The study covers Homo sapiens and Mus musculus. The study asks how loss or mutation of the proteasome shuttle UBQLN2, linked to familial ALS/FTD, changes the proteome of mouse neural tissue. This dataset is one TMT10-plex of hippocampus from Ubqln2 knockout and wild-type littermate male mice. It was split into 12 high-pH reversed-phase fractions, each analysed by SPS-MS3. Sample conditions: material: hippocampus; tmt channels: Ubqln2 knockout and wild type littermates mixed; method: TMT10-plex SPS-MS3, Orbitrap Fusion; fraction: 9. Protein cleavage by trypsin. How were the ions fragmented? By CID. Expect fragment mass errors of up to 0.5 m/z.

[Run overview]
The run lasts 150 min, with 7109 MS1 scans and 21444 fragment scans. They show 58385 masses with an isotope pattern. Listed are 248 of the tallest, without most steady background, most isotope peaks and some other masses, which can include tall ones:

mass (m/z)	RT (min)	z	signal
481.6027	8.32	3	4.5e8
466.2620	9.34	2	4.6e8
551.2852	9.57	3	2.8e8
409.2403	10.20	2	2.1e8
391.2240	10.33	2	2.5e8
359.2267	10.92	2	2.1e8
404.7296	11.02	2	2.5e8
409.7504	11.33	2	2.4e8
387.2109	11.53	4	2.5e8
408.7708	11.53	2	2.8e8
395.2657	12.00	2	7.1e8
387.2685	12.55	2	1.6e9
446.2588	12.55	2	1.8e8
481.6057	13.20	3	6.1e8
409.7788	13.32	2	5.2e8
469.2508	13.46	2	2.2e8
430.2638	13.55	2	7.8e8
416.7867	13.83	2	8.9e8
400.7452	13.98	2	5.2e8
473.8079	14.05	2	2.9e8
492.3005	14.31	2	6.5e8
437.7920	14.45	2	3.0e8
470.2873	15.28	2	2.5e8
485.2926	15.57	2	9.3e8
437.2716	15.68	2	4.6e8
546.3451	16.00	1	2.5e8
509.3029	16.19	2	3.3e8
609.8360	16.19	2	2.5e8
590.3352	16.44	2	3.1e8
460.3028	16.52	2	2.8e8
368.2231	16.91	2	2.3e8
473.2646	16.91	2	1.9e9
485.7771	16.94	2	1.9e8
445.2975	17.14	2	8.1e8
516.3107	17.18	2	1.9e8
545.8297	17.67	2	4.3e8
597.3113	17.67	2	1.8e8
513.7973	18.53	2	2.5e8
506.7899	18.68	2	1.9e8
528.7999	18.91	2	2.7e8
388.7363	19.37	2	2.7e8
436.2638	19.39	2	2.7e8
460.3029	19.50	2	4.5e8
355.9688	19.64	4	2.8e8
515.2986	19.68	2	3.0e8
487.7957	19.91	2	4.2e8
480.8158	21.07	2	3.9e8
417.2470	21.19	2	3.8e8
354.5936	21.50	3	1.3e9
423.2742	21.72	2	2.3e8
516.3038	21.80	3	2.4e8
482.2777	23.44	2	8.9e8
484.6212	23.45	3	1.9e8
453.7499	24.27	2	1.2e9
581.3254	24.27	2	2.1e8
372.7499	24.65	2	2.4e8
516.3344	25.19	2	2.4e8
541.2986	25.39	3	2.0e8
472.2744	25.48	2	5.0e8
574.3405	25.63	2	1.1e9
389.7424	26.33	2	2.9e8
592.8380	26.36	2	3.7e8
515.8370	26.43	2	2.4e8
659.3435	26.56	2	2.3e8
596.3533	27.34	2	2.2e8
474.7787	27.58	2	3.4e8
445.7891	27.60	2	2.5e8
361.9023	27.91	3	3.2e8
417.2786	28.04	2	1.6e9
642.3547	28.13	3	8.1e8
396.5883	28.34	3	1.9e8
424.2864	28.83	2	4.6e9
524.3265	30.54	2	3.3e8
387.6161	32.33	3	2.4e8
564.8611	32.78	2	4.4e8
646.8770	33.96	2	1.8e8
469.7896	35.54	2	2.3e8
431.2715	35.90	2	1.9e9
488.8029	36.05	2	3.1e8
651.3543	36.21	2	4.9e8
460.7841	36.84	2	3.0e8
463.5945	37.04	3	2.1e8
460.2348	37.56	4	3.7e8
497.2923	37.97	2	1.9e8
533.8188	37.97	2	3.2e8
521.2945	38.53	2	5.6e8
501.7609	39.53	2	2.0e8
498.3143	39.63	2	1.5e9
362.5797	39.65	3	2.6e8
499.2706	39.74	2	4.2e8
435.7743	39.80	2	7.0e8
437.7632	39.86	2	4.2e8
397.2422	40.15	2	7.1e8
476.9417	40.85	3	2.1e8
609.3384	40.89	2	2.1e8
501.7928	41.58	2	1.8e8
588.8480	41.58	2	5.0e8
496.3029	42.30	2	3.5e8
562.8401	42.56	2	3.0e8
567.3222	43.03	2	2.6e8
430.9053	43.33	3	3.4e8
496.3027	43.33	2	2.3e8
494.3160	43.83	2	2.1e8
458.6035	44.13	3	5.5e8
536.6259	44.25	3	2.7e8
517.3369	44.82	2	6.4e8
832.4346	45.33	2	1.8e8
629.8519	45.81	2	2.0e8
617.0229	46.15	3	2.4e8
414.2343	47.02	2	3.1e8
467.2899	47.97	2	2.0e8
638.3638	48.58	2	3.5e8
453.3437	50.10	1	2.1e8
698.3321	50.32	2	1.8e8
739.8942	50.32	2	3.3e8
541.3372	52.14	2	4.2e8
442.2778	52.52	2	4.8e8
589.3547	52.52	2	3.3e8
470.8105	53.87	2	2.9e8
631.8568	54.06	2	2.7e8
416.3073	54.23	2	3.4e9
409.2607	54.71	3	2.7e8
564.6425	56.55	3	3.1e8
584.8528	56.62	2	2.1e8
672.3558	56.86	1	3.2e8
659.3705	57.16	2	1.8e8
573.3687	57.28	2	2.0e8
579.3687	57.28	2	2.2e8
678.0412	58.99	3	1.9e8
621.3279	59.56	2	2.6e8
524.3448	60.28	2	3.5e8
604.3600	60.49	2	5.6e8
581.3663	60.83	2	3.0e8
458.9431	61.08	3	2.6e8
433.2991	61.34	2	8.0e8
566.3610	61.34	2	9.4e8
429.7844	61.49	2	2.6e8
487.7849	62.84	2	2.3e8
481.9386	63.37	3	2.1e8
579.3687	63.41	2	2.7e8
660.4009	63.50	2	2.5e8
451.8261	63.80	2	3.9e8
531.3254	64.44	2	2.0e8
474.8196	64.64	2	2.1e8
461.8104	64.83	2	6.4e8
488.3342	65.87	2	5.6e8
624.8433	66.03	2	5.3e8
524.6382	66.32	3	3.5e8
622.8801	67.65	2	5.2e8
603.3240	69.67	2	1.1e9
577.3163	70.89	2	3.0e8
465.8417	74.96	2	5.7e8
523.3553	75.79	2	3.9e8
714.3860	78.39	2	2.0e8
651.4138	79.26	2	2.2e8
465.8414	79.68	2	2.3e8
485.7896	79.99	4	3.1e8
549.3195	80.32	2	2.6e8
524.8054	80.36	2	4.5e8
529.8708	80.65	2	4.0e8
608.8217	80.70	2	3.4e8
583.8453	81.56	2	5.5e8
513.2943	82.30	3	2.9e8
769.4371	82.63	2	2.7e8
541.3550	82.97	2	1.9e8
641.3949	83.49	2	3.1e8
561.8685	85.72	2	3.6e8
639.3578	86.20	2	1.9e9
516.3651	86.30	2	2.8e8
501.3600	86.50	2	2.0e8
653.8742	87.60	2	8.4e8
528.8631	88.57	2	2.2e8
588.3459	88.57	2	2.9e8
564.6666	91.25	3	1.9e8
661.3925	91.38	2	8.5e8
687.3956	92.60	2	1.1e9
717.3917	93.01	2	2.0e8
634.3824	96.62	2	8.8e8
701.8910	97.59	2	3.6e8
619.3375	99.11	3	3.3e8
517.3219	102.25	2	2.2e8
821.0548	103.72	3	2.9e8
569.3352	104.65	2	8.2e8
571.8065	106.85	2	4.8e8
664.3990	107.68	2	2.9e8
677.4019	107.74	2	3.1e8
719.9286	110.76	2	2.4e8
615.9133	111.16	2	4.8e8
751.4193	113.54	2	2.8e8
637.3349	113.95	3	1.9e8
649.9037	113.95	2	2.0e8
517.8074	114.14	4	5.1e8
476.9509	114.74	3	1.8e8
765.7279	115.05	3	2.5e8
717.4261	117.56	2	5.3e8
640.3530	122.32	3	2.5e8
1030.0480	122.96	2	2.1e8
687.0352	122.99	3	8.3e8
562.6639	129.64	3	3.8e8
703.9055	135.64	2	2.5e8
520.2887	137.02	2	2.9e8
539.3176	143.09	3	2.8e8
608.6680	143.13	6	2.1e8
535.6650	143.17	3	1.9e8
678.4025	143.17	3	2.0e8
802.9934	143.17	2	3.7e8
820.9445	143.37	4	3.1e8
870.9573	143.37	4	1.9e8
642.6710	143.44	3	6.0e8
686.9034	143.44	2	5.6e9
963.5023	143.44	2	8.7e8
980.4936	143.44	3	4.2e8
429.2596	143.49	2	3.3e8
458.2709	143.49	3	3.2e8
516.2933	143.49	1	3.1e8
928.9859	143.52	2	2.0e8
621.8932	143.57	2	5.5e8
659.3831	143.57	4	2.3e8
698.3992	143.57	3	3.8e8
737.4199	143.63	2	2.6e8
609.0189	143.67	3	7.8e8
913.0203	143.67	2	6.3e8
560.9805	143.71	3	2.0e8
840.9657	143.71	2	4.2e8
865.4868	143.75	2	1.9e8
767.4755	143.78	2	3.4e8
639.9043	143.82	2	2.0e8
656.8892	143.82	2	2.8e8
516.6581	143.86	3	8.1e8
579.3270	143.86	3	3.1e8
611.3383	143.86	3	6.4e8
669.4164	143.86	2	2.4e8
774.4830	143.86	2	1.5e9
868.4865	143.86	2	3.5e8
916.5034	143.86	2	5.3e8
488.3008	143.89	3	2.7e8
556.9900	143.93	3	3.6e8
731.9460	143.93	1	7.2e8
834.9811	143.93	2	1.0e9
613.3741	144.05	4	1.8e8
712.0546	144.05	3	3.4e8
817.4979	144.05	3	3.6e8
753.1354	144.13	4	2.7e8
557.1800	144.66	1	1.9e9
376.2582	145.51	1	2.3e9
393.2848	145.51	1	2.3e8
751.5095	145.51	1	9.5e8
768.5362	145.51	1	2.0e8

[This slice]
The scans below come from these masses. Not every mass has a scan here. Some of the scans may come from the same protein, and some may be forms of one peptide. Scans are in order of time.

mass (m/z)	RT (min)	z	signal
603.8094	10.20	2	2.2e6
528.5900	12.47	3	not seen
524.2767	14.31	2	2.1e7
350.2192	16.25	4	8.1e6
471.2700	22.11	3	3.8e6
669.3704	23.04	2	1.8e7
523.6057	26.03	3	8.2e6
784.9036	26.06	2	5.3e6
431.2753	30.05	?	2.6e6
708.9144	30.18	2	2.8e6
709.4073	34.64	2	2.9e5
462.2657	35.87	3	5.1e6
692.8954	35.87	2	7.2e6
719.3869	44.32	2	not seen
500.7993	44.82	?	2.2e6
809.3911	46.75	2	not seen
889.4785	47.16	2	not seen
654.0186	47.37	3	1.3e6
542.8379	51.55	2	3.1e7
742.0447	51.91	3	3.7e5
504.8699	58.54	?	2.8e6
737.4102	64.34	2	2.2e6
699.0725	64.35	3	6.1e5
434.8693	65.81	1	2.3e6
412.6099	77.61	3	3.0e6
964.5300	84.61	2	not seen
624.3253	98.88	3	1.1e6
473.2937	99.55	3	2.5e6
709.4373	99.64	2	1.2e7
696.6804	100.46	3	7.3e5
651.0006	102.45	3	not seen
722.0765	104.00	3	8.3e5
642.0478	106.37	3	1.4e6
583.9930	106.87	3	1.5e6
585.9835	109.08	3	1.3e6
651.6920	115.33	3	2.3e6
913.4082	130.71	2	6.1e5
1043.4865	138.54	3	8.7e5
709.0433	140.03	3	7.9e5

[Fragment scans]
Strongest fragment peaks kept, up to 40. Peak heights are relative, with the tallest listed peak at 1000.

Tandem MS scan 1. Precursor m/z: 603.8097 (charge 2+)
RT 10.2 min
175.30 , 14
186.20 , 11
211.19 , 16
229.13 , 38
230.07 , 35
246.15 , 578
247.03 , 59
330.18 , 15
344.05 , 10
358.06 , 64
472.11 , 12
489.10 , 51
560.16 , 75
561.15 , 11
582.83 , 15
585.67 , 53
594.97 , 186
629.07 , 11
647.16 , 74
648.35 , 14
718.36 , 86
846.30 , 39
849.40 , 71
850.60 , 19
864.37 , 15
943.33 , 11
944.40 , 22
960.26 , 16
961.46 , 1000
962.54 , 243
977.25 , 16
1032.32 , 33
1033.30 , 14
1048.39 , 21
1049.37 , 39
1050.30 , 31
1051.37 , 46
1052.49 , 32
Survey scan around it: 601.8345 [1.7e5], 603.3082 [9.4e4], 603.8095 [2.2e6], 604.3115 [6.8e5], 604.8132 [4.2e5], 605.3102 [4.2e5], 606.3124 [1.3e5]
Peak labels:
246.15,y2 +AR
849.40,y8
358.06,b1 +(tmt)-Q
846.30,b6
961.46,b7 +D
1032.32,b8 +A
229.13,y2-NH3
943.33,b7-H2O
944.40,b7-NH3
718.36,y7 or b5
594.97,prec-H2O(2+)
850.60,y8 M+1
962.54,b7 M+1
1033.30,b8 M+1
Rank 1: (tmt)-QMASAQDAR
Conf.: 99%
Source protein: Ras-related protein Rab-3C (Rab3c, P62823)

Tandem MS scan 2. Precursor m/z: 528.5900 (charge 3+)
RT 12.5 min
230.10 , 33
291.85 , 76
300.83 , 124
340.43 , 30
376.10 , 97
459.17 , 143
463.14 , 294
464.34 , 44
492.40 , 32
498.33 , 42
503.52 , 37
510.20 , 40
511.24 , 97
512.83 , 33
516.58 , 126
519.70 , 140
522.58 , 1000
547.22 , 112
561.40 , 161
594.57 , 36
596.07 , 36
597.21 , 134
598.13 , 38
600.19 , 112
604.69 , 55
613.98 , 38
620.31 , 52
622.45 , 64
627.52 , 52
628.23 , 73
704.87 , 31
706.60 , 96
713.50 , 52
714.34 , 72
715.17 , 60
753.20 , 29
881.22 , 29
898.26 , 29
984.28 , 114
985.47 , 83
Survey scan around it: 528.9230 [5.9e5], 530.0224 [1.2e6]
Peak labels:
376.10,y1 +K(tmt)
463.14,y2 +S
600.19,y3 +H
300.83,y3(2+)
519.70,y6(2+) +C(cam)YD
620.31,y9(2+) +GSG
984.28,b7
561.40,b8(2+) +H
604.69,b9(2+) +S
511.24,y6-NH3(2+) or y6-H2O(2+)
522.58,prec-H2O(3+)
464.34,y2 M+1
985.47,b7 M+1
Rank 1: (tmt)-DGSGC(cam)YDHSK(tmt)
Conf.: 99%
Source protein: Astrotactin-2 (Astn2, Q80Z10)

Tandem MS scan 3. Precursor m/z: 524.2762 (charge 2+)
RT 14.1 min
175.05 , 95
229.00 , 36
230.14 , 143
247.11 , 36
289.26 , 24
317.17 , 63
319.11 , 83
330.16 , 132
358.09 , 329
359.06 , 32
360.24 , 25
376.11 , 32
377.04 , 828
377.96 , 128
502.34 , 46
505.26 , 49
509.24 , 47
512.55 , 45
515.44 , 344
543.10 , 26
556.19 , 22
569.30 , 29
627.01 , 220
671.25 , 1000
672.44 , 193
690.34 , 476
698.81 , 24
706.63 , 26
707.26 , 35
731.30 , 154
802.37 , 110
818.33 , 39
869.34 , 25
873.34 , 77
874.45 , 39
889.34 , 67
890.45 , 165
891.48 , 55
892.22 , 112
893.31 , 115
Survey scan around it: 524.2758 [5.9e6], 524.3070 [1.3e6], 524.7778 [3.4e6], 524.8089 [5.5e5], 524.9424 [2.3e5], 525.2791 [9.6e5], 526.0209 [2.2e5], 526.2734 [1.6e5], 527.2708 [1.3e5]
Peak labels:
175.05,y1 +R
377.04,y3 +MA
690.34,y6 +PTD
358.09,b1 +(tmt)-Q
556.19,b3 +PT
671.25,b4 +D
802.37,b5 +M
873.34,b6 +A
229.00,y2-NH3
330.16,a1
515.44,prec-H2O(2+)
377.96,y3 M+1
672.44,b4 M+1
874.45,b6 M+1
Rank 1: (tmt)-QPTDMAR
Conf.: 95%
Source protein: Calcium-dependent secretion activator 1 (Cadps, Q80TJ1) (or a close relative)

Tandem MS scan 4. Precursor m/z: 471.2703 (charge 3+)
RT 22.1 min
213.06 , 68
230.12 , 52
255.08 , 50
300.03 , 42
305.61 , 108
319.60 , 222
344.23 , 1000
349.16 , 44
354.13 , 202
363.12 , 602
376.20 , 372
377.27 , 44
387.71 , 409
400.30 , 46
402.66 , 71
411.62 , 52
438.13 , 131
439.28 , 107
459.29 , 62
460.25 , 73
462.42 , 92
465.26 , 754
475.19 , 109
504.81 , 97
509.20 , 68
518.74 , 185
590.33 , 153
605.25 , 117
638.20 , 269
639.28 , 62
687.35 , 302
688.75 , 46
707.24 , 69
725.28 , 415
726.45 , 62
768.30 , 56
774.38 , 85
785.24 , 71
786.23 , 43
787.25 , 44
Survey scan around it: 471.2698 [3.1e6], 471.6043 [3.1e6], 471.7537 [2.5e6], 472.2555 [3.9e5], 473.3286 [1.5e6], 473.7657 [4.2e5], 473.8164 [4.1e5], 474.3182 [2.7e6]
Peak labels:
376.20,y1 +K(tmt)
475.19,y2 +V
590.33,y3 +D
687.35,y4 +P
344.23,y4(2+)
774.38,y5 +S
387.71,y5(2+)
438.13,b2 +(tmt)-AH
509.20,b3 +A
255.08,b3(2+)
638.20,b4 +E
319.60,b4(2+)
725.28,b5 +S
363.12,b5(2+)
411.62,b6(2+) +P
518.74,b8(2+) +DV
707.24,b5-H2O
354.13,b5-H2O(2+)
402.66,b6-H2O(2+)
460.25,b7-H2O(2+)
465.26,prec-H2O(3+)
377.27,y1 M+1
639.28,b4 M+1
726.45,b5 M+1
Rank 1: (tmt)-AHAESPDVK(tmt)
Conf.: 99%
Source protein: Spectrin beta chain, non-erythrocytic 1 (Sptbn1, Q62261)

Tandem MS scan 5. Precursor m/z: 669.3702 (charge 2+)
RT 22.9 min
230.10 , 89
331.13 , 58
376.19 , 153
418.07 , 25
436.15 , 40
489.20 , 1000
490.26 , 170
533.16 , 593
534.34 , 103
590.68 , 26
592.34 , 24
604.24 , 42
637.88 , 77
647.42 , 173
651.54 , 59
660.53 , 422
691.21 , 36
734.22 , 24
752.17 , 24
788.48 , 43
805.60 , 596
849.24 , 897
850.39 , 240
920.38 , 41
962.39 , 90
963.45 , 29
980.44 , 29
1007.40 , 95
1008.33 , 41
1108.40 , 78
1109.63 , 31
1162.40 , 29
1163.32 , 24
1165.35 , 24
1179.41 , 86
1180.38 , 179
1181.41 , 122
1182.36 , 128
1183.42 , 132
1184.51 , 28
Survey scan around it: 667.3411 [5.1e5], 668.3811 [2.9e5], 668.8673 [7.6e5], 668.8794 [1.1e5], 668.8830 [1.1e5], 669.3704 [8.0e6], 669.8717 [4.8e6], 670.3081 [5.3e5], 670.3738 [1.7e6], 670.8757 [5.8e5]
Peak labels:
376.19,y1 +K(tmt)
489.20,y2 +I
604.24,y3 +D
691.21,y4 +S
805.60,y5 +N
920.38,y6 +D
1007.40,y7 +S
331.13,b1 +(tmt)-T
418.07,b2 +S
533.16,b3 +D
647.42,b4 +N
734.22,b5 +S
849.24,b6 +D
962.39,b7 +I
788.48,y5-NH3
660.53,prec-H2O(2+)
490.26,y2 M+1
534.34,b3 M+1
850.39,b6 M+1
963.45,b7 M+1
1008.33,y7 M+1
Rank 1: (tmt)-TSDNSDIK(tmt)
Conf.: 99%
Source protein: Leucine-rich repeat-containing protein 7 (Lrrc7, Q80TE7)

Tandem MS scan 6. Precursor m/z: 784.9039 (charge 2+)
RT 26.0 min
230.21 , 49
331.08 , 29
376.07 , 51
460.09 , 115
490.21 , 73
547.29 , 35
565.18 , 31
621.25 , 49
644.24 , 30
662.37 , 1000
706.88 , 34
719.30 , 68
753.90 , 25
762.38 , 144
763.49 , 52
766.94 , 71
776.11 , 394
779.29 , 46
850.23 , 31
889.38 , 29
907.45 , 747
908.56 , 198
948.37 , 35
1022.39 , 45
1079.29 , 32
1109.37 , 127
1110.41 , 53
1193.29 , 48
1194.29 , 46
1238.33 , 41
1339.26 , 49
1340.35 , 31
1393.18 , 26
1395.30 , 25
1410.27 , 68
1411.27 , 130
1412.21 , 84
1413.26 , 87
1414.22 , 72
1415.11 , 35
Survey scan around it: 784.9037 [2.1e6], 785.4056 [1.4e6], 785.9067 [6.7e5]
Peak labels:
376.07,y1 +K(tmt)
490.21,y2 +N
621.25,y3 +M
779.29,y5 +GT
850.23,y6 +A
907.45,y7 +G
1022.39,y8 +D
1109.37,y9 +S
1238.33,y10 +E
331.08,b1 +(tmt)-T
460.09,b2 +E
547.29,b3 +S
662.37,b4 +D
719.30,b5 +G
948.37,b8 +AGT
1079.29,b9 +M
1193.29,b10 +N
889.38,y7-H2O
644.24,b4-H2O
762.38,y5-NH3 or a6
776.11,prec-H2O(2+)
908.56,y7 M+1
1110.41,y9 M+1
Rank 1: (tmt)-TESDGAGTMNK(tmt)
Conf.: 99%
Source protein: Numb-like protein (Numbl, O08919)

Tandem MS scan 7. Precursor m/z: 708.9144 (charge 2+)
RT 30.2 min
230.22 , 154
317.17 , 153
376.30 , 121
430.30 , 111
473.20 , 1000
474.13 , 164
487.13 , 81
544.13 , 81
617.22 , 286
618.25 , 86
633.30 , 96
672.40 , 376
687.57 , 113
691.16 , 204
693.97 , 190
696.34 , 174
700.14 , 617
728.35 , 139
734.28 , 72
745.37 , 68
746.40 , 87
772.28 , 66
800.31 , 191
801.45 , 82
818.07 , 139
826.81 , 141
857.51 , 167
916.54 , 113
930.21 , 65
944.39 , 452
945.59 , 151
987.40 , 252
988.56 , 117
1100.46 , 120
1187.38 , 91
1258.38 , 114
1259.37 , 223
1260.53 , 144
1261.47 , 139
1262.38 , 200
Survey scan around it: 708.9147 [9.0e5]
Peak labels:
376.30,y1 +K(tmt)
473.20,y2 +P
617.22,y4 +GS
745.37,y5 +Q
930.21,y7 +GQ
987.40,y8 +G
1100.46,y9 +L
317.17,b1 +(tmt)-S
430.30,b2 +L
487.13,b3 +G
544.13,b4 +G
672.40,b5 +Q
800.31,b6 +Q
857.51,b7 +G
944.39,b8 +S
728.35,y5-NH3
772.28,a6
700.14,prec-H2O(2+)
474.13,y2 M+1
618.25,y4 M+1
801.45,b6 M+1
988.56,y8 M+1
Rank 1: (tmt)-SLGGQQGSPK(tmt)
Conf.: 99%
Source protein: IQ motif and SEC7 domain-containing protein 1 (Iqsec1, Q8R0S2)

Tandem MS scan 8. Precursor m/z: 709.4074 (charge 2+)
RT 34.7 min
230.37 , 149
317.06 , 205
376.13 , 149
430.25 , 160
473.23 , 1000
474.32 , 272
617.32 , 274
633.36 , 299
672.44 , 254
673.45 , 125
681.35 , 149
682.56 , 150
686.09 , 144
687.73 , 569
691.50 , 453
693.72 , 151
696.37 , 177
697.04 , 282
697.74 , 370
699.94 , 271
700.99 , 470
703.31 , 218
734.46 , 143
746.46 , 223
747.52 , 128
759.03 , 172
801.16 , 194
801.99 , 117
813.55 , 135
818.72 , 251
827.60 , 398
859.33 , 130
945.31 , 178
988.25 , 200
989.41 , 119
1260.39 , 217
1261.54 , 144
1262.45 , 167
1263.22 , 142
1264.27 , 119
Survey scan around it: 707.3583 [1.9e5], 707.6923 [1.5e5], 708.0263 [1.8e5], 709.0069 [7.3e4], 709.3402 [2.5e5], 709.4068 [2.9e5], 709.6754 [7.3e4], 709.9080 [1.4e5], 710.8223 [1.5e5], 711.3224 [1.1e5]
Compared with scan 7, the neutral mass is about 0.99 Da heavier. The peaks in common include scan 7's b1, b2, b5, y1, y2 and y4.
Peak labels:
376.13,y1 +K(tmt)
473.23,y2 +P
617.32,y4 +GS
746.46,y5 +Q(deam)
988.25,y8 +GGQ
317.06,b1 +(tmt)-S
430.25,b2 +L
672.44,b5 +GGQ
801.16,b6 +Q(deam)
945.31,b8 +GS
474.32,y2 M+1
673.45,b5 M+1
747.52,y5 M+1
801.99,b6 M+1
989.41,y8 M+1
Rank 1: (tmt)-SLGGQQ(deam)GSPK(tmt)
Conf.: 95%
Source protein: IQ motif and SEC7 domain-containing protein 1 (Iqsec1, Q8R0S2)

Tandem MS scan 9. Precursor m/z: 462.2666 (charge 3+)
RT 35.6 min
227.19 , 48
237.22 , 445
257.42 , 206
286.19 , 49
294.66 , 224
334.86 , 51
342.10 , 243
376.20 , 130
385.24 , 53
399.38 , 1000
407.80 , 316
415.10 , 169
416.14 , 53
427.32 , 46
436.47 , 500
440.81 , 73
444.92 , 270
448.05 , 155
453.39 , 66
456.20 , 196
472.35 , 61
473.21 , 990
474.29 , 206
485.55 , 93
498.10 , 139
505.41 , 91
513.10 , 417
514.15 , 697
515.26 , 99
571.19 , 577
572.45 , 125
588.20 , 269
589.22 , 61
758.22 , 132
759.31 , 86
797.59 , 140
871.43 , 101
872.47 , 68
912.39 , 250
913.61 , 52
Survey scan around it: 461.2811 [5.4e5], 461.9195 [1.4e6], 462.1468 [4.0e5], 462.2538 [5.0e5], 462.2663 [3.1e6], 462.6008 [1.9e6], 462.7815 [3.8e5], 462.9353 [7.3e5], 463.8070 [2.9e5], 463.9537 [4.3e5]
Peak labels:
376.20,y1 +K(tmt)
473.21,y2 +P
237.22,y2(2+)
588.20,y3 +D
294.66,y3(2+)
407.80,y5(2+) +PE
871.43,y6 +G
436.47,y6(2+)
485.55,y7(2+) +V
415.10,b2 +(tmt)-GQ
514.15,b3 +V
571.19,b4 +G
286.19,b4(2+)
334.86,b5(2+) +P
399.38,b6(2+) +E
912.39,b7 +D
505.41,b8(2+) +P
427.32,y6-H2O(2+)
416.14,b2 M+1
474.29,y2 M+1
515.26,b3 M+1
589.22,y3 M+1
872.47,y6 M+1
Rank 1: (tmt)-GQVGPEDPK(tmt)
Conf.: 99%
Source protein: Opioid growth factor receptor (Ogfr, Q99PG2)

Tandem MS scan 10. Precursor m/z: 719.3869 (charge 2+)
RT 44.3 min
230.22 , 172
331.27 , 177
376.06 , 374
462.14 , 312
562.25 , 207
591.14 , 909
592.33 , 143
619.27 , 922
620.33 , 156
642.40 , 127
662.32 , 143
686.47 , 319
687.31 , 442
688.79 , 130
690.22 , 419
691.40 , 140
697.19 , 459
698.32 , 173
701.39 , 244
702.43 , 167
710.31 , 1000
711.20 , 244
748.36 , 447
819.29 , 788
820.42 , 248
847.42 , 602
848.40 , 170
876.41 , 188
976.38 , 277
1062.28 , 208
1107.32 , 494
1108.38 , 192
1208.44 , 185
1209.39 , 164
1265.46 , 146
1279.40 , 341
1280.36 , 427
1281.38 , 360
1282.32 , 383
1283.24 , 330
Peak labels:
376.06,y1 +K(tmt)
562.25,y3 +GE
619.27,y4 +G
748.36,y5 +E
847.42,y6 +V
976.38,y7 +E
1107.32,y8 +M
331.27,b1 +(tmt)-T
462.14,b2 +M
591.14,b3 +E
690.22,b4 +V
819.29,b5 +E
876.41,b6 +G
1062.28,b8 +GE
710.31,prec-H2O(2+)
592.33,b3 M+1
620.33,y4 M+1
691.40,b4 M+1
820.42,b5 M+1
848.40,y6 M+1
1108.38,y8 M+1
Rank 1: (tmt)-TMEVEGGEK(tmt)
Conf.: 99%
Source protein: Calcium-dependent secretion activator 1 (Cadps, Q80TJ1) (or a close relative)

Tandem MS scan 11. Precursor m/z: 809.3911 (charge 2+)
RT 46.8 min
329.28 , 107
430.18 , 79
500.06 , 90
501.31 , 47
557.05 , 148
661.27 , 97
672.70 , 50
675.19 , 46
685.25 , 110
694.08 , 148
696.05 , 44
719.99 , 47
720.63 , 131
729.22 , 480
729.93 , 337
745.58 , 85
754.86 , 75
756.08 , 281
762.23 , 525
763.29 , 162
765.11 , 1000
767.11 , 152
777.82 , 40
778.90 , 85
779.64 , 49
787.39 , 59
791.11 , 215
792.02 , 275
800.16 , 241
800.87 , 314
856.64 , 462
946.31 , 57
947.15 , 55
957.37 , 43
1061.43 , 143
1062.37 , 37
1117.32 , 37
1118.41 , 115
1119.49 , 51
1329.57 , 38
Peak labels:
500.06,y7
557.05,y8 +G
856.64,y11 +PSD
957.37,y12 +T
1117.32,y13 +C(cam)
329.28,b1 +(tmt)-V
430.18,b2 +T
501.31,b3 +A
661.27,b4 +C(cam)
762.23,b5 +T
946.31,b7 +PS
1061.43,b8 +D
1118.41,b9 +G
1329.57,b12 +PGG
800.16,prec-H2O(2+)
763.29,b5 M+1
1062.37,b8 M+1
1119.49,b9 M+1
Rank 1: (tmt)-VTAC(cam)TPSDGPGGGAAA
Conf.: 99%
Source protein: Delta-type opioid receptor (Oprd1, P32300)

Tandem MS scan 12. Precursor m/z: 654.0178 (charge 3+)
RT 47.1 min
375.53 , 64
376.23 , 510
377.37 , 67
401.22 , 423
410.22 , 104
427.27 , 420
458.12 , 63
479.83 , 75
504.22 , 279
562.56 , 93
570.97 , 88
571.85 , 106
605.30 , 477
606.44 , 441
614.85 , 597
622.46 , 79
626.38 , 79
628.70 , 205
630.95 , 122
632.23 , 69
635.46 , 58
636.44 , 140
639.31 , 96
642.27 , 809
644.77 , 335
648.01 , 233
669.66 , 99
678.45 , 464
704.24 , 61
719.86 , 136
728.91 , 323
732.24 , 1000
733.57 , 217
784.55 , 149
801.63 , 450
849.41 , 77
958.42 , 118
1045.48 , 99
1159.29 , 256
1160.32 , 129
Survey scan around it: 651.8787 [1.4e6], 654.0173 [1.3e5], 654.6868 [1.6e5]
Peak labels:
376.23,y1 +K(tmt)
504.22,y2 +Q
605.30,y3 +T
401.22,y5(2+) +PV
458.12,y6(2+) +N
614.85,y9(2+) +PES
732.24,b5
958.42,b7 +PE
479.83,b7(2+)
1045.48,b8 +S
628.70,b10(2+) +NP
678.45,b11(2+) +V
728.91,b12(2+) +T
719.86,b12-H2O(2+)
648.01,prec-H2O(3+)
377.37,y1 M+1
Rank 1: (tmt)-SDQATPESNPVTQK(tmt)
Conf.: 99%
Source protein: Zinc finger ZZ-type and EF-hand domain-containing protein 1 (Zzef1, Q5SSH7)

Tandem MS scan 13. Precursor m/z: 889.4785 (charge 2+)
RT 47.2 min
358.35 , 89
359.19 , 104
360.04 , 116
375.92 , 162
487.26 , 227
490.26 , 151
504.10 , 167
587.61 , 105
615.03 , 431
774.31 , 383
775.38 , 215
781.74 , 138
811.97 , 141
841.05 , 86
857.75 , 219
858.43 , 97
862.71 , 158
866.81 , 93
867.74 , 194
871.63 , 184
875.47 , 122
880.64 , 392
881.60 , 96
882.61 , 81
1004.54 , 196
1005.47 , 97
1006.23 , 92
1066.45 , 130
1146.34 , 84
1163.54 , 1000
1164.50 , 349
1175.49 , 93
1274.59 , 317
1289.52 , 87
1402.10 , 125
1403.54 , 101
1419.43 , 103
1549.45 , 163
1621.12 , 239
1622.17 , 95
Peak labels:
490.26,y2 +NK(tmt)
774.31,y5 +GNI
1066.45,y7 +YE
1163.54,y8 +P
1419.43,y10 +QQ
359.19,b1 +(tmt)-E
487.26,b2 +Q
615.03,b3 +Q
875.47,b5 +PY
1004.54,b6 +E
1175.49,b8 +GN
1274.59,y9-NH3
858.43,b5-NH3
880.64,prec-H2O(2+)
775.38,y5 M+1
1005.47,b6 M+1
1164.50,y8 M+1
Rank 1: (tmt)-EQQPYEGNINK(tmt)
Conf.: 99%
Source protein: Leucine-rich repeat-containing protein 7 (Lrrc7, Q80TE7)

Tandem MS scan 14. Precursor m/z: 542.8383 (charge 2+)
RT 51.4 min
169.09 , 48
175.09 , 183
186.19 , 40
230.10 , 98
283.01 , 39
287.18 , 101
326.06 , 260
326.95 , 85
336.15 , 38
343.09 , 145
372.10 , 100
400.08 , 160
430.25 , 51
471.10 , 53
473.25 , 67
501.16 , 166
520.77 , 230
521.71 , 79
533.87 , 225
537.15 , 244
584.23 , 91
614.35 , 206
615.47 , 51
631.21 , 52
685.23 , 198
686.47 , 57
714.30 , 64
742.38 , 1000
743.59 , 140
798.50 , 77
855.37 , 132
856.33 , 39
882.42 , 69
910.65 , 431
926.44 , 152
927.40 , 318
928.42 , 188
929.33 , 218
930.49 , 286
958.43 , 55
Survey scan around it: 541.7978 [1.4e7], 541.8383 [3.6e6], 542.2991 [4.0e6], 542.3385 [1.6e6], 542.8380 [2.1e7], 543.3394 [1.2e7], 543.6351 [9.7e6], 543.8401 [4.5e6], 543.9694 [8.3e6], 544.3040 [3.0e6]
Peak labels:
175.09,y1 +R
343.09,y3 +PA
471.10,y4 +Q
584.23,y5 +L
685.23,y6 +T
798.50,y7 +I
287.18,b1 +(tmt)-G
400.08,b2 +I
501.16,b3 +T
614.35,b4 +L
742.38,b5 +Q
910.65,b7 +PA
326.06,y3-NH3
372.10,a2
473.25,a3
714.30,a5
882.42,a7
533.87,prec-H2O(2+)
615.47,b4 M+1
Rank 1: (tmt)-GITLQPAR
Conf.: 99%
Source protein: Leucine-rich repeat-containing protein 7 (Lrrc7, Q80TE7)

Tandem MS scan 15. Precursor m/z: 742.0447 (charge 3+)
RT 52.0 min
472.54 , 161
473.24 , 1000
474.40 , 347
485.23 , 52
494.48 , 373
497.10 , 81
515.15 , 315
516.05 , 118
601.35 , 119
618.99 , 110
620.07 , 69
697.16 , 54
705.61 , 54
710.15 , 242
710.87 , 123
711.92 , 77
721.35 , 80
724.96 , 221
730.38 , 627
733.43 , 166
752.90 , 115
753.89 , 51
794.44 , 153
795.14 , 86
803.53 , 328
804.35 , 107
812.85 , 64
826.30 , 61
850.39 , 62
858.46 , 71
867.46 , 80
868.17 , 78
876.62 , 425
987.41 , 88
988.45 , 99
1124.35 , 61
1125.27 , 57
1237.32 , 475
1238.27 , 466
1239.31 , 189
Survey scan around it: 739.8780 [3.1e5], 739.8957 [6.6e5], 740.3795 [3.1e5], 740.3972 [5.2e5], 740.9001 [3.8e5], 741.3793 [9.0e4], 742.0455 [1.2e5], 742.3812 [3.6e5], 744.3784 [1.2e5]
Peak labels:
473.24,y2 +PK(tmt)
601.35,y3 +Q
803.53,y5 +TT
987.41,y7 +PS
494.48,y7(2+)
1124.35,b8
1237.32,b9 +L
618.99,b9(2+)
876.62,b14(2+)
867.46,b14-H2O(2+)
752.90,y11(2+) or b12-H2O(2+)
474.40,y2 M+1
804.35,y5 M+1
1238.27,b9 M+1
Rank 1: (tmt)-TQSSSC(cam)EDLPSTTQPK(tmt)
Conf.: 90%
Source protein: a variant or close relative of Peripheral plasma membrane protein CASK (Cask, O70589)

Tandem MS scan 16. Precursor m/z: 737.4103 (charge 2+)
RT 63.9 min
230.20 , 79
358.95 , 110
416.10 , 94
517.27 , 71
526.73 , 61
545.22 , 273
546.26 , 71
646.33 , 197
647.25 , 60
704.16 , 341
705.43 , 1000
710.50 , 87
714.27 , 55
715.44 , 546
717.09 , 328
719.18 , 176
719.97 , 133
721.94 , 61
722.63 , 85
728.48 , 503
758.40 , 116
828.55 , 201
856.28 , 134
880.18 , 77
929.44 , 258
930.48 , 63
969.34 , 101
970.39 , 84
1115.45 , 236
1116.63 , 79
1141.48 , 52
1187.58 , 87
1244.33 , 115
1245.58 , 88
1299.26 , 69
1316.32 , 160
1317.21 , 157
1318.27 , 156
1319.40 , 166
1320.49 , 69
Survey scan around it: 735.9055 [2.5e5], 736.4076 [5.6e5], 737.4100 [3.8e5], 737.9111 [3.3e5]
Peak labels:
828.55,y8
929.44,y9 +T
1115.45,y11 +GE
358.95,b1 +(tmt)-E
416.10,b2 +G
545.22,b3 +E
646.33,b4 +T
856.28,b6 +PL
969.34,b7 +L
1141.48,b9 +TA
714.27,y7-NH3
517.27,a3
728.48,prec-H2O(2+)
546.26,b3 M+1
647.25,b4 M+1
930.48,y9 M+1
1116.63,y11 M+1
Rank 1: (tmt)-EGETPLLTASAR
Conf.: 99%
Source protein: Death-associated protein kinase 1 (Dapk1, Q80YE7)

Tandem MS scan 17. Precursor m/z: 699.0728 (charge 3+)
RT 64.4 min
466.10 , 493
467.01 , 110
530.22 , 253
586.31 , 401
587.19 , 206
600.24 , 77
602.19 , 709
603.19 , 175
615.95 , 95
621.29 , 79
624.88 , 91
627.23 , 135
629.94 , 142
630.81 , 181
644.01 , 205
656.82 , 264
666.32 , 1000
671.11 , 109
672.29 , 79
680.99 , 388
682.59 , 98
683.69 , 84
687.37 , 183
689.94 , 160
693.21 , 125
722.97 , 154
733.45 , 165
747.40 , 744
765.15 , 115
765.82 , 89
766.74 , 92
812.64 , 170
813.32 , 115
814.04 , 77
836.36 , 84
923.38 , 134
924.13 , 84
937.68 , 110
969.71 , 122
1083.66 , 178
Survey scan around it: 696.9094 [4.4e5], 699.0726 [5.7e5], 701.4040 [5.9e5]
Peak labels:
602.19,y3 +PEK(tmt)
765.15,y4 +Y
836.36,y5 +A
923.38,y6 +S
466.10,b4(2+)
530.22,b5(2+) +Q
666.32,b8(2+) +LSA
747.40,b9(2+) +Y
621.29,b7-H2O(2+)
656.82,b8-H2O(2+)
693.21,prec-H2O(3+)
603.19,y3 M+1
Rank 1: (tmt)-K(tmt)TQDQLSAYPEK(tmt)
Conf.: 99%
Source protein: Trafficking protein particle complex 8 (Trappc8, A0A286YCX6)

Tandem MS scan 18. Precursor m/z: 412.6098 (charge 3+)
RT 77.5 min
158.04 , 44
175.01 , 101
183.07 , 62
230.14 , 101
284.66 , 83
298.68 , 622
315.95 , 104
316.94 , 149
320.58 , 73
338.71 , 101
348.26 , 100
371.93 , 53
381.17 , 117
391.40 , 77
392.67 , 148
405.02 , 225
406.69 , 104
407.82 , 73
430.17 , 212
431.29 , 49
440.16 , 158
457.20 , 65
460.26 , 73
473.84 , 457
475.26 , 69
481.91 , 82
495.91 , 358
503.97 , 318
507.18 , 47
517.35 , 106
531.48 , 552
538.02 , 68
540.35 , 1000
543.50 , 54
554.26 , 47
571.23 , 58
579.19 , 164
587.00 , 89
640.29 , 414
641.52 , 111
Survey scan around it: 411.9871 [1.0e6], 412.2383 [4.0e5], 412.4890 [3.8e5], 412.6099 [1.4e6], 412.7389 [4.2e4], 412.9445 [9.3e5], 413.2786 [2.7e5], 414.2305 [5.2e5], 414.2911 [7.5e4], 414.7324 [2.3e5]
Peak labels:
175.01,y1 +R
430.17,y4 +LAA
640.29,y6 +PI
320.58,y6(2+)
440.16,b2 +(tmt)-PL
298.68,b3(2+) +R
460.26,b6(2+) +PIL
495.91,b7(2+) +A
531.48,b8(2+) +A
158.04,y1-NH3
579.19,b3-NH3
406.69,prec-H2O(3+)
431.29,y4 M+1
Rank 1: (tmt)-PLRPILAAR
Conf.: 99%
Source protein: Ras and Rab interactor 1 (Rin1, Q921Q7)

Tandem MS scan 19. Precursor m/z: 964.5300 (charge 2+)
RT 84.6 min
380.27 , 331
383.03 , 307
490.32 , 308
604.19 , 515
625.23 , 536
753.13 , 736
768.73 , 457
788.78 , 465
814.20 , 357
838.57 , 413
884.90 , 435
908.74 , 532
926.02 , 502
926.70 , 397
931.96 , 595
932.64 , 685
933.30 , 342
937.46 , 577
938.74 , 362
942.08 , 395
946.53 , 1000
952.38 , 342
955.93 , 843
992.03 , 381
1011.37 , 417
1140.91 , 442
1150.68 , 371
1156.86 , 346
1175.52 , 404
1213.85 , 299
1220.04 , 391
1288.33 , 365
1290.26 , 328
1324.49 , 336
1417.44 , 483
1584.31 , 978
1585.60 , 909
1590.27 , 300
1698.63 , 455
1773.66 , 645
Peak labels:
490.32,y2 +NK(tmt)
604.19,y3 +N
1175.52,y8
625.23,b4
1011.37,b7 +QEE
1324.49,b10 +EAL
955.93,prec-H2O(2+)
Rank 1: (tmt)-NPALQEEEALNNK(tmt)
Conf.: 98%
Source protein: CST complex subunit STN1 (Stn1, Q8K2X3)

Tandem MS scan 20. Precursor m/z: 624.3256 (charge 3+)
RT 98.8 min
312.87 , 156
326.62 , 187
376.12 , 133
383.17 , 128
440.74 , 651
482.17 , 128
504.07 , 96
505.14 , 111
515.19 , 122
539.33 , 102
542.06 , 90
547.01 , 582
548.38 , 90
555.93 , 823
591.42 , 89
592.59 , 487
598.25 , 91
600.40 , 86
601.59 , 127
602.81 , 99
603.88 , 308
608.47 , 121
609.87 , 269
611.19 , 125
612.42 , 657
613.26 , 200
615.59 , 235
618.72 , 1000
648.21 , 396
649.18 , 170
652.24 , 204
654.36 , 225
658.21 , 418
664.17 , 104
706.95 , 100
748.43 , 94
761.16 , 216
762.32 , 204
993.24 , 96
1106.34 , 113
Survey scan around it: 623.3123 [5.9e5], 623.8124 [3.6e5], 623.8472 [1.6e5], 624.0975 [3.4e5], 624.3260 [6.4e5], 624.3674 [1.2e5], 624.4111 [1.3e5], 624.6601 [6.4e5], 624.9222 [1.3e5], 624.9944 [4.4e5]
Peak labels:
547.01,y5
648.21,y6 +T
761.16,y7 +I
1106.34,y10 +DTE
515.19,b2 +(tmt)-WV
652.24,b3 +H
326.62,b3(2+)
383.17,b4(2+) +L
440.74,b5(2+) +D
555.93,b7(2+) +TE
612.42,b8(2+) +I
649.18,y6 M+1
Rank 1: (tmt)-WVHLDTEITNNSGR
Conf.: 99%
Source protein: Membrane-associated phosphatidylinositol transfer protein 3 (Pitpnm3, Q3UHE1)

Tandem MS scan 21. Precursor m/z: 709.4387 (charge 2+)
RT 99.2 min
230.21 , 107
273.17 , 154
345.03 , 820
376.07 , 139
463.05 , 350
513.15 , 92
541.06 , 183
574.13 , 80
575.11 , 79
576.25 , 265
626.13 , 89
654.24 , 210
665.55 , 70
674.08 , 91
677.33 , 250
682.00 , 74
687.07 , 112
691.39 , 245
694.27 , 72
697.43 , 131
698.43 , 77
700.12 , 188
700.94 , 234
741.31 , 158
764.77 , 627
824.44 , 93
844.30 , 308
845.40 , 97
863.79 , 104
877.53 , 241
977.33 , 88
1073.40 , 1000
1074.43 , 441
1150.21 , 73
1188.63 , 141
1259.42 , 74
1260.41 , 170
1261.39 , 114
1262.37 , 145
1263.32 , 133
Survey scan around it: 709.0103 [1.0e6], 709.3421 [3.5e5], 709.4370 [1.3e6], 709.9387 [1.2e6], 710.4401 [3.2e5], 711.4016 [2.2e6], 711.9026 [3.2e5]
Peak labels:
376.07,y1 +K(tmt)
463.05,y2 +S
576.25,y3 +I
677.33,y4 +T
764.77,y5 +S
877.53,y6 +L
1073.40,y8 +PV
345.03,b1 +(tmt)-D
541.06,b3 +PV
654.24,b4 +L
741.31,b5 +S
824.44,b6-H2O
513.15,a3
700.12,prec-H2O(2+)
1074.43,y8 M+1
Rank 1: (tmt)-DPVLSTISK(tmt)
Conf.: 99%
Source protein: Gamma-aminobutyric acid receptor subunit alpha-2 (Gabra2, P26048)

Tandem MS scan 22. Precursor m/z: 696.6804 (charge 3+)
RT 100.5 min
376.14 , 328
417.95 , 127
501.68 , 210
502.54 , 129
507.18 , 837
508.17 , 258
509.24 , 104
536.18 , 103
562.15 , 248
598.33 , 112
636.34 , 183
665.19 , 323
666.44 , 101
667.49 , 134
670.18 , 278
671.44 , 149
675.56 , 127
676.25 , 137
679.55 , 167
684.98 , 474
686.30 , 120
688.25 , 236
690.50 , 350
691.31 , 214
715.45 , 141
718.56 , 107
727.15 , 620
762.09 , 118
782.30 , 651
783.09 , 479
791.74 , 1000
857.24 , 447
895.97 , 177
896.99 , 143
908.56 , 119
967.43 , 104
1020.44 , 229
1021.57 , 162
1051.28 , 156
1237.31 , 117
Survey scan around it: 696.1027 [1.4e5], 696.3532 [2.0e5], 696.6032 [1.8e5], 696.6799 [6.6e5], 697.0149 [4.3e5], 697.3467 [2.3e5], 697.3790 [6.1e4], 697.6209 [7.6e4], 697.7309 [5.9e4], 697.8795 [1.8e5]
Peak labels:
376.14,y1 +K(tmt)
507.18,y2 +M
636.34,y3 +E
967.43,y6 +DDT
1020.44,b7
676.25,b10(2+) +TDD
727.15,b11(2+) +T
791.74,b12(2+) +E
857.24,b13(2+) +M
501.68,b7-H2O(2+)
667.49,b10-H2O(2+)
782.30,b12-H2O(2+)
690.50,prec-H2O(3+)
508.17,y2 M+1
1021.57,b7 M+1
Rank 1: (tmt)-DTSC(cam)LTLTDDTEMK(tmt)
Conf.: 90%
Source protein: Zinc finger CCCH domain-containing protein 11A (Zc3h11a, Q6NZF1)

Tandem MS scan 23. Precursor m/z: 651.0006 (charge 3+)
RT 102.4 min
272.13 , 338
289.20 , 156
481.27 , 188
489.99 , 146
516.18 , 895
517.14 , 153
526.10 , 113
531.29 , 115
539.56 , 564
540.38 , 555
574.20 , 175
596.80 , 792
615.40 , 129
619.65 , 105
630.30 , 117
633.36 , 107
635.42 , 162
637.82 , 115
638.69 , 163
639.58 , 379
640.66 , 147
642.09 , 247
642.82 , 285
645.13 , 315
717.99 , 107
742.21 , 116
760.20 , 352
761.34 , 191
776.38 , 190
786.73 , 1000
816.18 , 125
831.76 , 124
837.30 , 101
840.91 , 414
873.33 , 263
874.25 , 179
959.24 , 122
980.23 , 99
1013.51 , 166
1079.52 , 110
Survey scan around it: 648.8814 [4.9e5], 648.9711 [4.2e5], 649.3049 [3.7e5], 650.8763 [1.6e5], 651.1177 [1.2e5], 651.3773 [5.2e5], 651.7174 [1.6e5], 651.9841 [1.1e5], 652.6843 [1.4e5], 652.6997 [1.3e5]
Peak labels:
272.13,y2 +PR
516.18,y4 +DE
760.20,y6 +DE
873.33,y7 +L
717.99,y12(2+)
539.56,b8(2+)
596.80,b9(2+) +L
776.38,b12(2+) +DED
840.91,b13(2+) +E
742.21,y6-H2O
481.27,b7-H2O(2+)
517.14,y4 M+1
874.25,y7 M+1
Rank 1: (tmt)-VTSPTTYVLDEDEPR
Conf.: 99%
Source protein: Cytosolic carboxypeptidase 1 (Agtpbp1, Q641K1)

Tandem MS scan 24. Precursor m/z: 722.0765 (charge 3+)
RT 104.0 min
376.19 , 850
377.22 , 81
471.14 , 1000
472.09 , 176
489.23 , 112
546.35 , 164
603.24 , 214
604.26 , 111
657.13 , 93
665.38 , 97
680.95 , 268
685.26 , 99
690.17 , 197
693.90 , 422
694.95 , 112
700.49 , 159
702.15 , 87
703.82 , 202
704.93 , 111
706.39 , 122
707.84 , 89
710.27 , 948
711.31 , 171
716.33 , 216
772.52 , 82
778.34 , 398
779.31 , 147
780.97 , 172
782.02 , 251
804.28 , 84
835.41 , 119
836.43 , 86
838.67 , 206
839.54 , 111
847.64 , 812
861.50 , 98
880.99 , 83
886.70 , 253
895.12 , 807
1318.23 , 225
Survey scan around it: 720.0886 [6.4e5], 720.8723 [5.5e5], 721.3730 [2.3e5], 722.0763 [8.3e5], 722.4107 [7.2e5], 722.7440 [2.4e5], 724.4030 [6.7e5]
Peak labels:
376.19,y1 +K(tmt)
489.23,y2 +I
546.35,y3 +G
603.24,y4 +G
690.17,y5 +S
804.28,y6 +N
861.50,y7 +G
693.90,y12(2+)
847.64,y15(2+) +PPL
471.14,b2 +(tmt)-QI
778.34,b5 +PPL
835.41,b6 +G
680.95,b11(2+)
895.12,b16(2+)
772.52,b13-H2O(2+)
665.38,y11(2+) or b4
716.33,prec-H2O(3+)
377.22,y1 M+1
472.09,b2 M+1
604.26,y4 M+1
779.31,b5 M+1
Rank 1: (tmt)-QIPPLGPQENGNSGGIK(tmt)
Conf.: 99%
Source protein: Ras-related protein Rab-31 (Rab31, Q921E2)

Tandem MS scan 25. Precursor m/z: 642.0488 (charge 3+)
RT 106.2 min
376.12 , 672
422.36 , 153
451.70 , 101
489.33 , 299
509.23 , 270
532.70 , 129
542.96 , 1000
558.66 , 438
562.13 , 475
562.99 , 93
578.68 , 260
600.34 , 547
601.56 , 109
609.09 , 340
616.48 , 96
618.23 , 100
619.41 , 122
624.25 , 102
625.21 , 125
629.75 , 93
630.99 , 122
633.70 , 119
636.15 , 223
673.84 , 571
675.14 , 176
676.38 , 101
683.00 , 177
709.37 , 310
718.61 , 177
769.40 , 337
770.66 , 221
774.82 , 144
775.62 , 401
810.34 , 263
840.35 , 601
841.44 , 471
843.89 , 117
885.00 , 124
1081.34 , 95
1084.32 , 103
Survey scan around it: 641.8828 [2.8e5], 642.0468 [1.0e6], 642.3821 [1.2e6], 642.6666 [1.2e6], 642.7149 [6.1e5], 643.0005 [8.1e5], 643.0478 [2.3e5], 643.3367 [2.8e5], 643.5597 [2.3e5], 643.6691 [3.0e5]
Peak labels:
376.12,y1 +K(tmt)
489.33,y2 +L
618.23,y3 +E
422.36,y6(2+) +PAG
542.96,y9(2+) +PSG
578.68,y10(2+) +A
769.40,b5
840.35,b6 +A
625.21,b11(2+)
774.82,b14(2+) +GEL
709.37,b13-H2O(2+)
636.15,prec-H2O(3+)
Rank 1: (tmt)-LQQGIAPSGPAGELK(tmt)
Conf.: 99%
Source protein: Nucleobindin-2 (Nucb2, P81117)

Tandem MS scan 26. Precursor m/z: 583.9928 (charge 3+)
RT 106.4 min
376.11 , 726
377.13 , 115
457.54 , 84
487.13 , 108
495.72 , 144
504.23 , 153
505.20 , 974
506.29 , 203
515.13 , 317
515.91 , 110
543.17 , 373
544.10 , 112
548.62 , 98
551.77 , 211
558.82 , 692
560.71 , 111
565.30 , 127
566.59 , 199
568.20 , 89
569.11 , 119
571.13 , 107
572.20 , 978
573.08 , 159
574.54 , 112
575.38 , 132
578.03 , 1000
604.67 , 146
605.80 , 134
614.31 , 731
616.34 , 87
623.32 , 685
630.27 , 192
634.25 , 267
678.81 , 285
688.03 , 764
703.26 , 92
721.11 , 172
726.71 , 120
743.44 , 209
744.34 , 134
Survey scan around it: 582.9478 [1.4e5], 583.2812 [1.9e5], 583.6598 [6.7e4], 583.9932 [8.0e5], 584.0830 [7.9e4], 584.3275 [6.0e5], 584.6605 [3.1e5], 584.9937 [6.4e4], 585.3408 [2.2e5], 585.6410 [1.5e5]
Peak labels:
376.11,y1 +K(tmt)
505.20,y2 +E
634.25,y3 +E
504.23,y7(2+)
560.71,y8(2+) +L
604.67,y9(2+) +S
543.17,b3 +(tmt)-SLL
630.27,b4 +S
743.44,b5 +L
515.13,b8(2+) +GND
558.82,b9(2+) +S
623.32,b10(2+) +E
688.03,b11(2+) +E
703.26,y4-H2O
614.31,b10-H2O(2+)
578.03,prec-H2O(3+)
377.13,y1 M+1
506.29,y2 M+1
544.10,b3 M+1
Rank 1: (tmt)-SLLSLGNDSEEK(tmt)
Conf.: 99%
Source protein: Zinc finger ZZ-type and EF-hand domain-containing protein 1 (Zzef1, Q5SSH7)

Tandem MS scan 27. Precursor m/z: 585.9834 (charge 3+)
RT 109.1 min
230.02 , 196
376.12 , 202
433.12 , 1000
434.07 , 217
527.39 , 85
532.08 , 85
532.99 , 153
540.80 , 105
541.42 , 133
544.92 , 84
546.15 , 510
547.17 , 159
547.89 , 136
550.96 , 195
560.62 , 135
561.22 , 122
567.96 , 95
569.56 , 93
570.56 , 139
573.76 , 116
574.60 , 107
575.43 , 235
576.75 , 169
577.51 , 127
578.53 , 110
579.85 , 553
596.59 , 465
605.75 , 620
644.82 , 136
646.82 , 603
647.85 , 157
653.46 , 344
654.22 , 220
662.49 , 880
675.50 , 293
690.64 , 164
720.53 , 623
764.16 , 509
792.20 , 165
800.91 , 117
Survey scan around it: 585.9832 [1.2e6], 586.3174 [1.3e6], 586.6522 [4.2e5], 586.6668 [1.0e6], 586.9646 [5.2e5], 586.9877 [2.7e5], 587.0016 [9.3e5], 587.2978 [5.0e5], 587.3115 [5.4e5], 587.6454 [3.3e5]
Peak labels:
376.12,y1 +K(tmt)
541.42,b8(2+)
662.49,b10(2+) +EL
690.64,b11(2+) +G
653.46,b10-H2O(2+)
433.12,y2 or b6(2+)
532.08,y8(2+) or b8-H2O(2+)
546.15,b3 or y3
596.59,b9-H2O(2+) or y9-H2O(2+)
605.75,y9(2+) or b9(2+)
579.85,prec-H2O(3+)
Rank 1: (tmt)-NDSFTACIELGK(tmt)
Conf.: 55%
Source protein: Spectrin beta chain, non-erythrocytic 1 (Sptbn1, Q62261), if the peptide is right

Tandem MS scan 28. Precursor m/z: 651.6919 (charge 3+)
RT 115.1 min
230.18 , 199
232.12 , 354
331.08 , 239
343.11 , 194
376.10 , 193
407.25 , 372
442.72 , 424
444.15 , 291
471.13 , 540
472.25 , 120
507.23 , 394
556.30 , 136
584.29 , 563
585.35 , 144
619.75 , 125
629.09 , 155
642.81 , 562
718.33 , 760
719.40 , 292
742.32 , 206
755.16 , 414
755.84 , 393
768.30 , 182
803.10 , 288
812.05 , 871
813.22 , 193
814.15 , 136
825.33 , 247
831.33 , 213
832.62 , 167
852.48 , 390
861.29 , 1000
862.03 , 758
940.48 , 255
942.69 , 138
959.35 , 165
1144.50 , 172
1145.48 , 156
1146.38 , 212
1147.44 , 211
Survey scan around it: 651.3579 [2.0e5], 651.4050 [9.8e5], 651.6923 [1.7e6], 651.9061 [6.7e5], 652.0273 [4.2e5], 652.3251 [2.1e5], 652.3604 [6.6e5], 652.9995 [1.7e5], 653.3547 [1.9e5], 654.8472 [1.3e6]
Peak labels:
232.12,y2 +GR
331.08,y3 +V
444.15,y4 +L
768.30,y7 +PQV
825.33,y8 +G
940.48,y9 +D
471.13,y9(2+)
629.09,b4
742.32,b5 +I
407.25,b6(2+) +A
507.23,b8(2+) +AE
755.16,b13(2+)
812.05,b14(2+) +L
861.29,b15(2+) +V
584.29,b10-H2O(2+)
803.10,b14-H2O(2+)
852.48,b15-H2O(2+)
Rank 1: (tmt)-ANDVIAAEDGPQVLVGR
Conf.: 99%
Source protein: Membrane-associated phosphatidylinositol transfer protein 3 (Pitpnm3, Q3UHE1)

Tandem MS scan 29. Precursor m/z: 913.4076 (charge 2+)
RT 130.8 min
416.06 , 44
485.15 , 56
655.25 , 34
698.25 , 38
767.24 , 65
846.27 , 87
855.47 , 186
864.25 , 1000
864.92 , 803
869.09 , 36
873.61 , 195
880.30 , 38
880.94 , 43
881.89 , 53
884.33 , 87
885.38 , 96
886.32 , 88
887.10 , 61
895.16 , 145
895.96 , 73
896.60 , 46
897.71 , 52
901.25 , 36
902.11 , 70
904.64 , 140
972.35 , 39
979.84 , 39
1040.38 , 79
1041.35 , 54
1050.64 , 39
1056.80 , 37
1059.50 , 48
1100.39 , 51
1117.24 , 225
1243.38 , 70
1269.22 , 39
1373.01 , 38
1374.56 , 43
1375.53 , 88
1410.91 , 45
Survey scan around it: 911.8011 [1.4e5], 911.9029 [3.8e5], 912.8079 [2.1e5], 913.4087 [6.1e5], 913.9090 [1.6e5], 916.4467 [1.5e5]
Peak labels:
655.25,y5
885.38,y7 +TE
972.35,y8 +S
1059.50,y9 +S
1243.38,y11 +LA
416.06,b2 +(tmt)-AD
485.15,b3-H3PO4
864.25,prec-H3PO4(2+)
904.64,prec-H2O(2+)
Rank 1: (tmt)-ADS(ph)LASSTEMAMFR
Conf.: 85%
Source protein: Leucine-rich repeat-containing protein 7 (Lrrc7, Q80TE7)

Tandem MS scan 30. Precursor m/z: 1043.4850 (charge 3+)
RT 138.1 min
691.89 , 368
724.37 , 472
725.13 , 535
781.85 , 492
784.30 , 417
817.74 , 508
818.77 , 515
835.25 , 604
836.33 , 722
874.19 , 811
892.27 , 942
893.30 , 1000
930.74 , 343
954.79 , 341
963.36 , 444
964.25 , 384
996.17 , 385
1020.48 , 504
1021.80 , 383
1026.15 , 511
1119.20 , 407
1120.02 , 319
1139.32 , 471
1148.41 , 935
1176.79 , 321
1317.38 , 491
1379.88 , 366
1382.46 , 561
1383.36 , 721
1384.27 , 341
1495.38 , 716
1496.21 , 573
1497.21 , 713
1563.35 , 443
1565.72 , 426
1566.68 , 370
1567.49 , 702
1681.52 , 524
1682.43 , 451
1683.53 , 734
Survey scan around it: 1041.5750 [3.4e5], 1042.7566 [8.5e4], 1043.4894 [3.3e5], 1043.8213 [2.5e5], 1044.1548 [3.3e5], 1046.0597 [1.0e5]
Peak labels:
835.25,y5
892.27,y6 +G
963.36,y7 +A
724.37,y11(2+)
781.85,y12(2+) +D
817.74,y13(2+) +A
930.74,y15(2+) +II
1382.46,b11
784.30,b13(2+) +IA
954.79,b16(2+) +DPE
1119.20,b19(2+) +EEA
Rank 1: (tmt)-SFDSLTGC(cam)GDIIADPEEEAGPSC(cam)DK(tmt)
Conf.: 90%
Source protein: APC membrane recruitment protein 2 (Amer2, Q8CCJ4)

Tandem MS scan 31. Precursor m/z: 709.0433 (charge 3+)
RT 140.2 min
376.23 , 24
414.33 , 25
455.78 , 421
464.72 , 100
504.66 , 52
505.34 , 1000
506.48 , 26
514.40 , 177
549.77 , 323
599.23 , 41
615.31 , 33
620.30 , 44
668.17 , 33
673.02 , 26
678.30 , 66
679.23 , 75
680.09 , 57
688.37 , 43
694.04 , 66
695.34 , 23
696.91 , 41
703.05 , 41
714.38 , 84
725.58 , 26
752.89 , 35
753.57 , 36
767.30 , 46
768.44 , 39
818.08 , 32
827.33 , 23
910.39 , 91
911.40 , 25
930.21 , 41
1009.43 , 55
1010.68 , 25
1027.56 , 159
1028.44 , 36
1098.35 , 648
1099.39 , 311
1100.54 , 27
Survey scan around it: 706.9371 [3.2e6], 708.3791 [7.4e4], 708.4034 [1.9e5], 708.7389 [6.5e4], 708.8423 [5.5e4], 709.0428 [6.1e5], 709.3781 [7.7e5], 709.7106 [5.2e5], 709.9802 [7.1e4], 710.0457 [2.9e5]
Peak labels:
505.34,y4
620.30,y5 +N(deam)
767.30,y6 +F
930.21,y7 +Y
1098.35,y9 +PA
549.77,y9(2+)
599.23,y10(2+) +V
615.31,b4
714.38,b5 +V
827.33,b6 +I
464.72,b7(2+) +T
1027.56,b8 +V
514.40,b8(2+)
753.57,b12(2+)
910.39,b7-H2O
506.48,y4 M+1
1028.44,b8 M+1
1099.39,y9 M+1
Rank 1: (tmt)-VQSAVITVPAYFN(deam)DSQR
Conf.: 70%
Runners-up: (tmt)-VQSAVITVPAYFNDSQ(deam)R (30%)
Localization is not certain.
Source protein: Heat shock-related 70 kDa protein 2 (Hspa2, P17156)

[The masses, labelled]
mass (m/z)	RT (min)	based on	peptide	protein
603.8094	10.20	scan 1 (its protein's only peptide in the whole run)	(tmt)-QMASAQDAR	Rab3c (rests on one peptide)
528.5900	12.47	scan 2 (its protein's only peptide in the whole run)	(tmt)-DGSGC(cam)YDHSK(tmt)	Astn2 (rests on one peptide)
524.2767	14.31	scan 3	(tmt)-QPTDMAR	Cadps (or a close relative)
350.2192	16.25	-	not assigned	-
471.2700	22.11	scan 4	(tmt)-AHAESPDVK(tmt)	Sptbn1
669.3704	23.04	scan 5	(tmt)-TSDNSDIK(tmt)	Lrrc7
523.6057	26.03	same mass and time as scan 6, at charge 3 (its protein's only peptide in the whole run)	(tmt)-TESDGAGTMNK(tmt)	Numbl (rests on one peptide)
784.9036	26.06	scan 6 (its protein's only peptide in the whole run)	(tmt)-TESDGAGTMNK(tmt)	Numbl (rests on one peptide)
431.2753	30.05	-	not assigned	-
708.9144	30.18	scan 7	(tmt)-SLGGQQGSPK(tmt)	Iqsec1
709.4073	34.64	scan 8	(tmt)-SLGGQQ(deam)GSPK(tmt)	Iqsec1
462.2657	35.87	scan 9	(tmt)-GQVGPEDPK(tmt)	Ogfr
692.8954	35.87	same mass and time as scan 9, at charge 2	(tmt)-GQVGPEDPK(tmt)	Ogfr
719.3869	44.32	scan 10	(tmt)-TMEVEGGEK(tmt)	Cadps (or a close relative)
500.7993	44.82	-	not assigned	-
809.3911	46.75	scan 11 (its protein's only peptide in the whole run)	(tmt)-VTAC(cam)TPSDGPGGGAAA	Oprd1 (rests on one peptide)
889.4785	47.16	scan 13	(tmt)-EQQPYEGNINK(tmt)	Lrrc7
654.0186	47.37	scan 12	(tmt)-SDQATPESNPVTQK(tmt)	Zzef1
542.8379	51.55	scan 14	(tmt)-GITLQPAR	Lrrc7
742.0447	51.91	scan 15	(tmt)-TQSSSC(cam)EDLPSTTQPK(tmt)	a variant or close relative of Cask
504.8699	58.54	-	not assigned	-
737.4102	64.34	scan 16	(tmt)-EGETPLLTASAR	Dapk1
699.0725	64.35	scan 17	(tmt)-K(tmt)TQDQLSAYPEK(tmt)	Trappc8
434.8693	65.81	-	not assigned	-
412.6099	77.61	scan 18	(tmt)-PLRPILAAR	Rin1
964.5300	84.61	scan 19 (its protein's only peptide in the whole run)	(tmt)-NPALQEEEALNNK(tmt)	Stn1 (rests on one peptide)
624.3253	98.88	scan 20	(tmt)-WVHLDTEITNNSGR	Pitpnm3
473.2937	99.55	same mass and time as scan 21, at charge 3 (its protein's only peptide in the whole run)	(tmt)-DPVLSTISK(tmt)	Gabra2 (rests on one peptide)
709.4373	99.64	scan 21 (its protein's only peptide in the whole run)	(tmt)-DPVLSTISK(tmt)	Gabra2 (rests on one peptide)
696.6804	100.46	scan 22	(tmt)-DTSC(cam)LTLTDDTEMK(tmt)	Zc3h11a
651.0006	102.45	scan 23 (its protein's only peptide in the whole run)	(tmt)-VTSPTTYVLDEDEPR	Agtpbp1 (rests on one peptide)
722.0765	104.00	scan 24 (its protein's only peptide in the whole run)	(tmt)-QIPPLGPQENGNSGGIK(tmt)	Rab31 (rests on one peptide)
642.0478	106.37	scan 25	(tmt)-LQQGIAPSGPAGELK(tmt)	Nucb2
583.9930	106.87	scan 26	(tmt)-SLLSLGNDSEEK(tmt)	Zzef1
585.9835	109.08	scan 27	(tmt)-NDSFTACIELGK(tmt) (uncertain)	Sptbn1, if the peptide is right
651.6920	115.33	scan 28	(tmt)-ANDVIAAEDGPQVLVGR	Pitpnm3
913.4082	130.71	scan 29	(tmt)-ADS(ph)LASSTEMAMFR	Lrrc7
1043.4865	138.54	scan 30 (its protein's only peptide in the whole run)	(tmt)-SFDSLTGC(cam)GDIIADPEEEAGPSC(cam)DK(tmt)	Amer2 (rests on one peptide)
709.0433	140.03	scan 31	(tmt)-VQSAVITVPAYFN(deam)DSQR (site uncertain)	Hspa2

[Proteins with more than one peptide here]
- Scans 3 and 10: 2 peptides of Calcium-dependent secretion activator 1 (Cadps, Q80TJ1). These scans cover residues 135-141 and 420-428 of its 1355 residues. Each could also come from a close relative.
- Scans 5, 13, 14 and 29: 4 peptides of Leucine-rich repeat-containing protein 7 (Lrrc7, Q80TE7). These scans cover residues 491-498, 1116-1129, 1244-1251 and 1345-1355 of its 1490 residues.
- Scans 12 and 26: 2 peptides of Zinc finger ZZ-type and EF-hand domain-containing protein 1 (Zzef1, Q5SSH7). These scans cover residues 1392-1403 and 2516-2529 of its 2924 residues.
- Scans 20 and 28: 2 peptides of Membrane-associated phosphatidylinositol transfer protein 3 (Pitpnm3, Q3UHE1). These scans cover residues 638-654 and 683-696 of its 974 residues.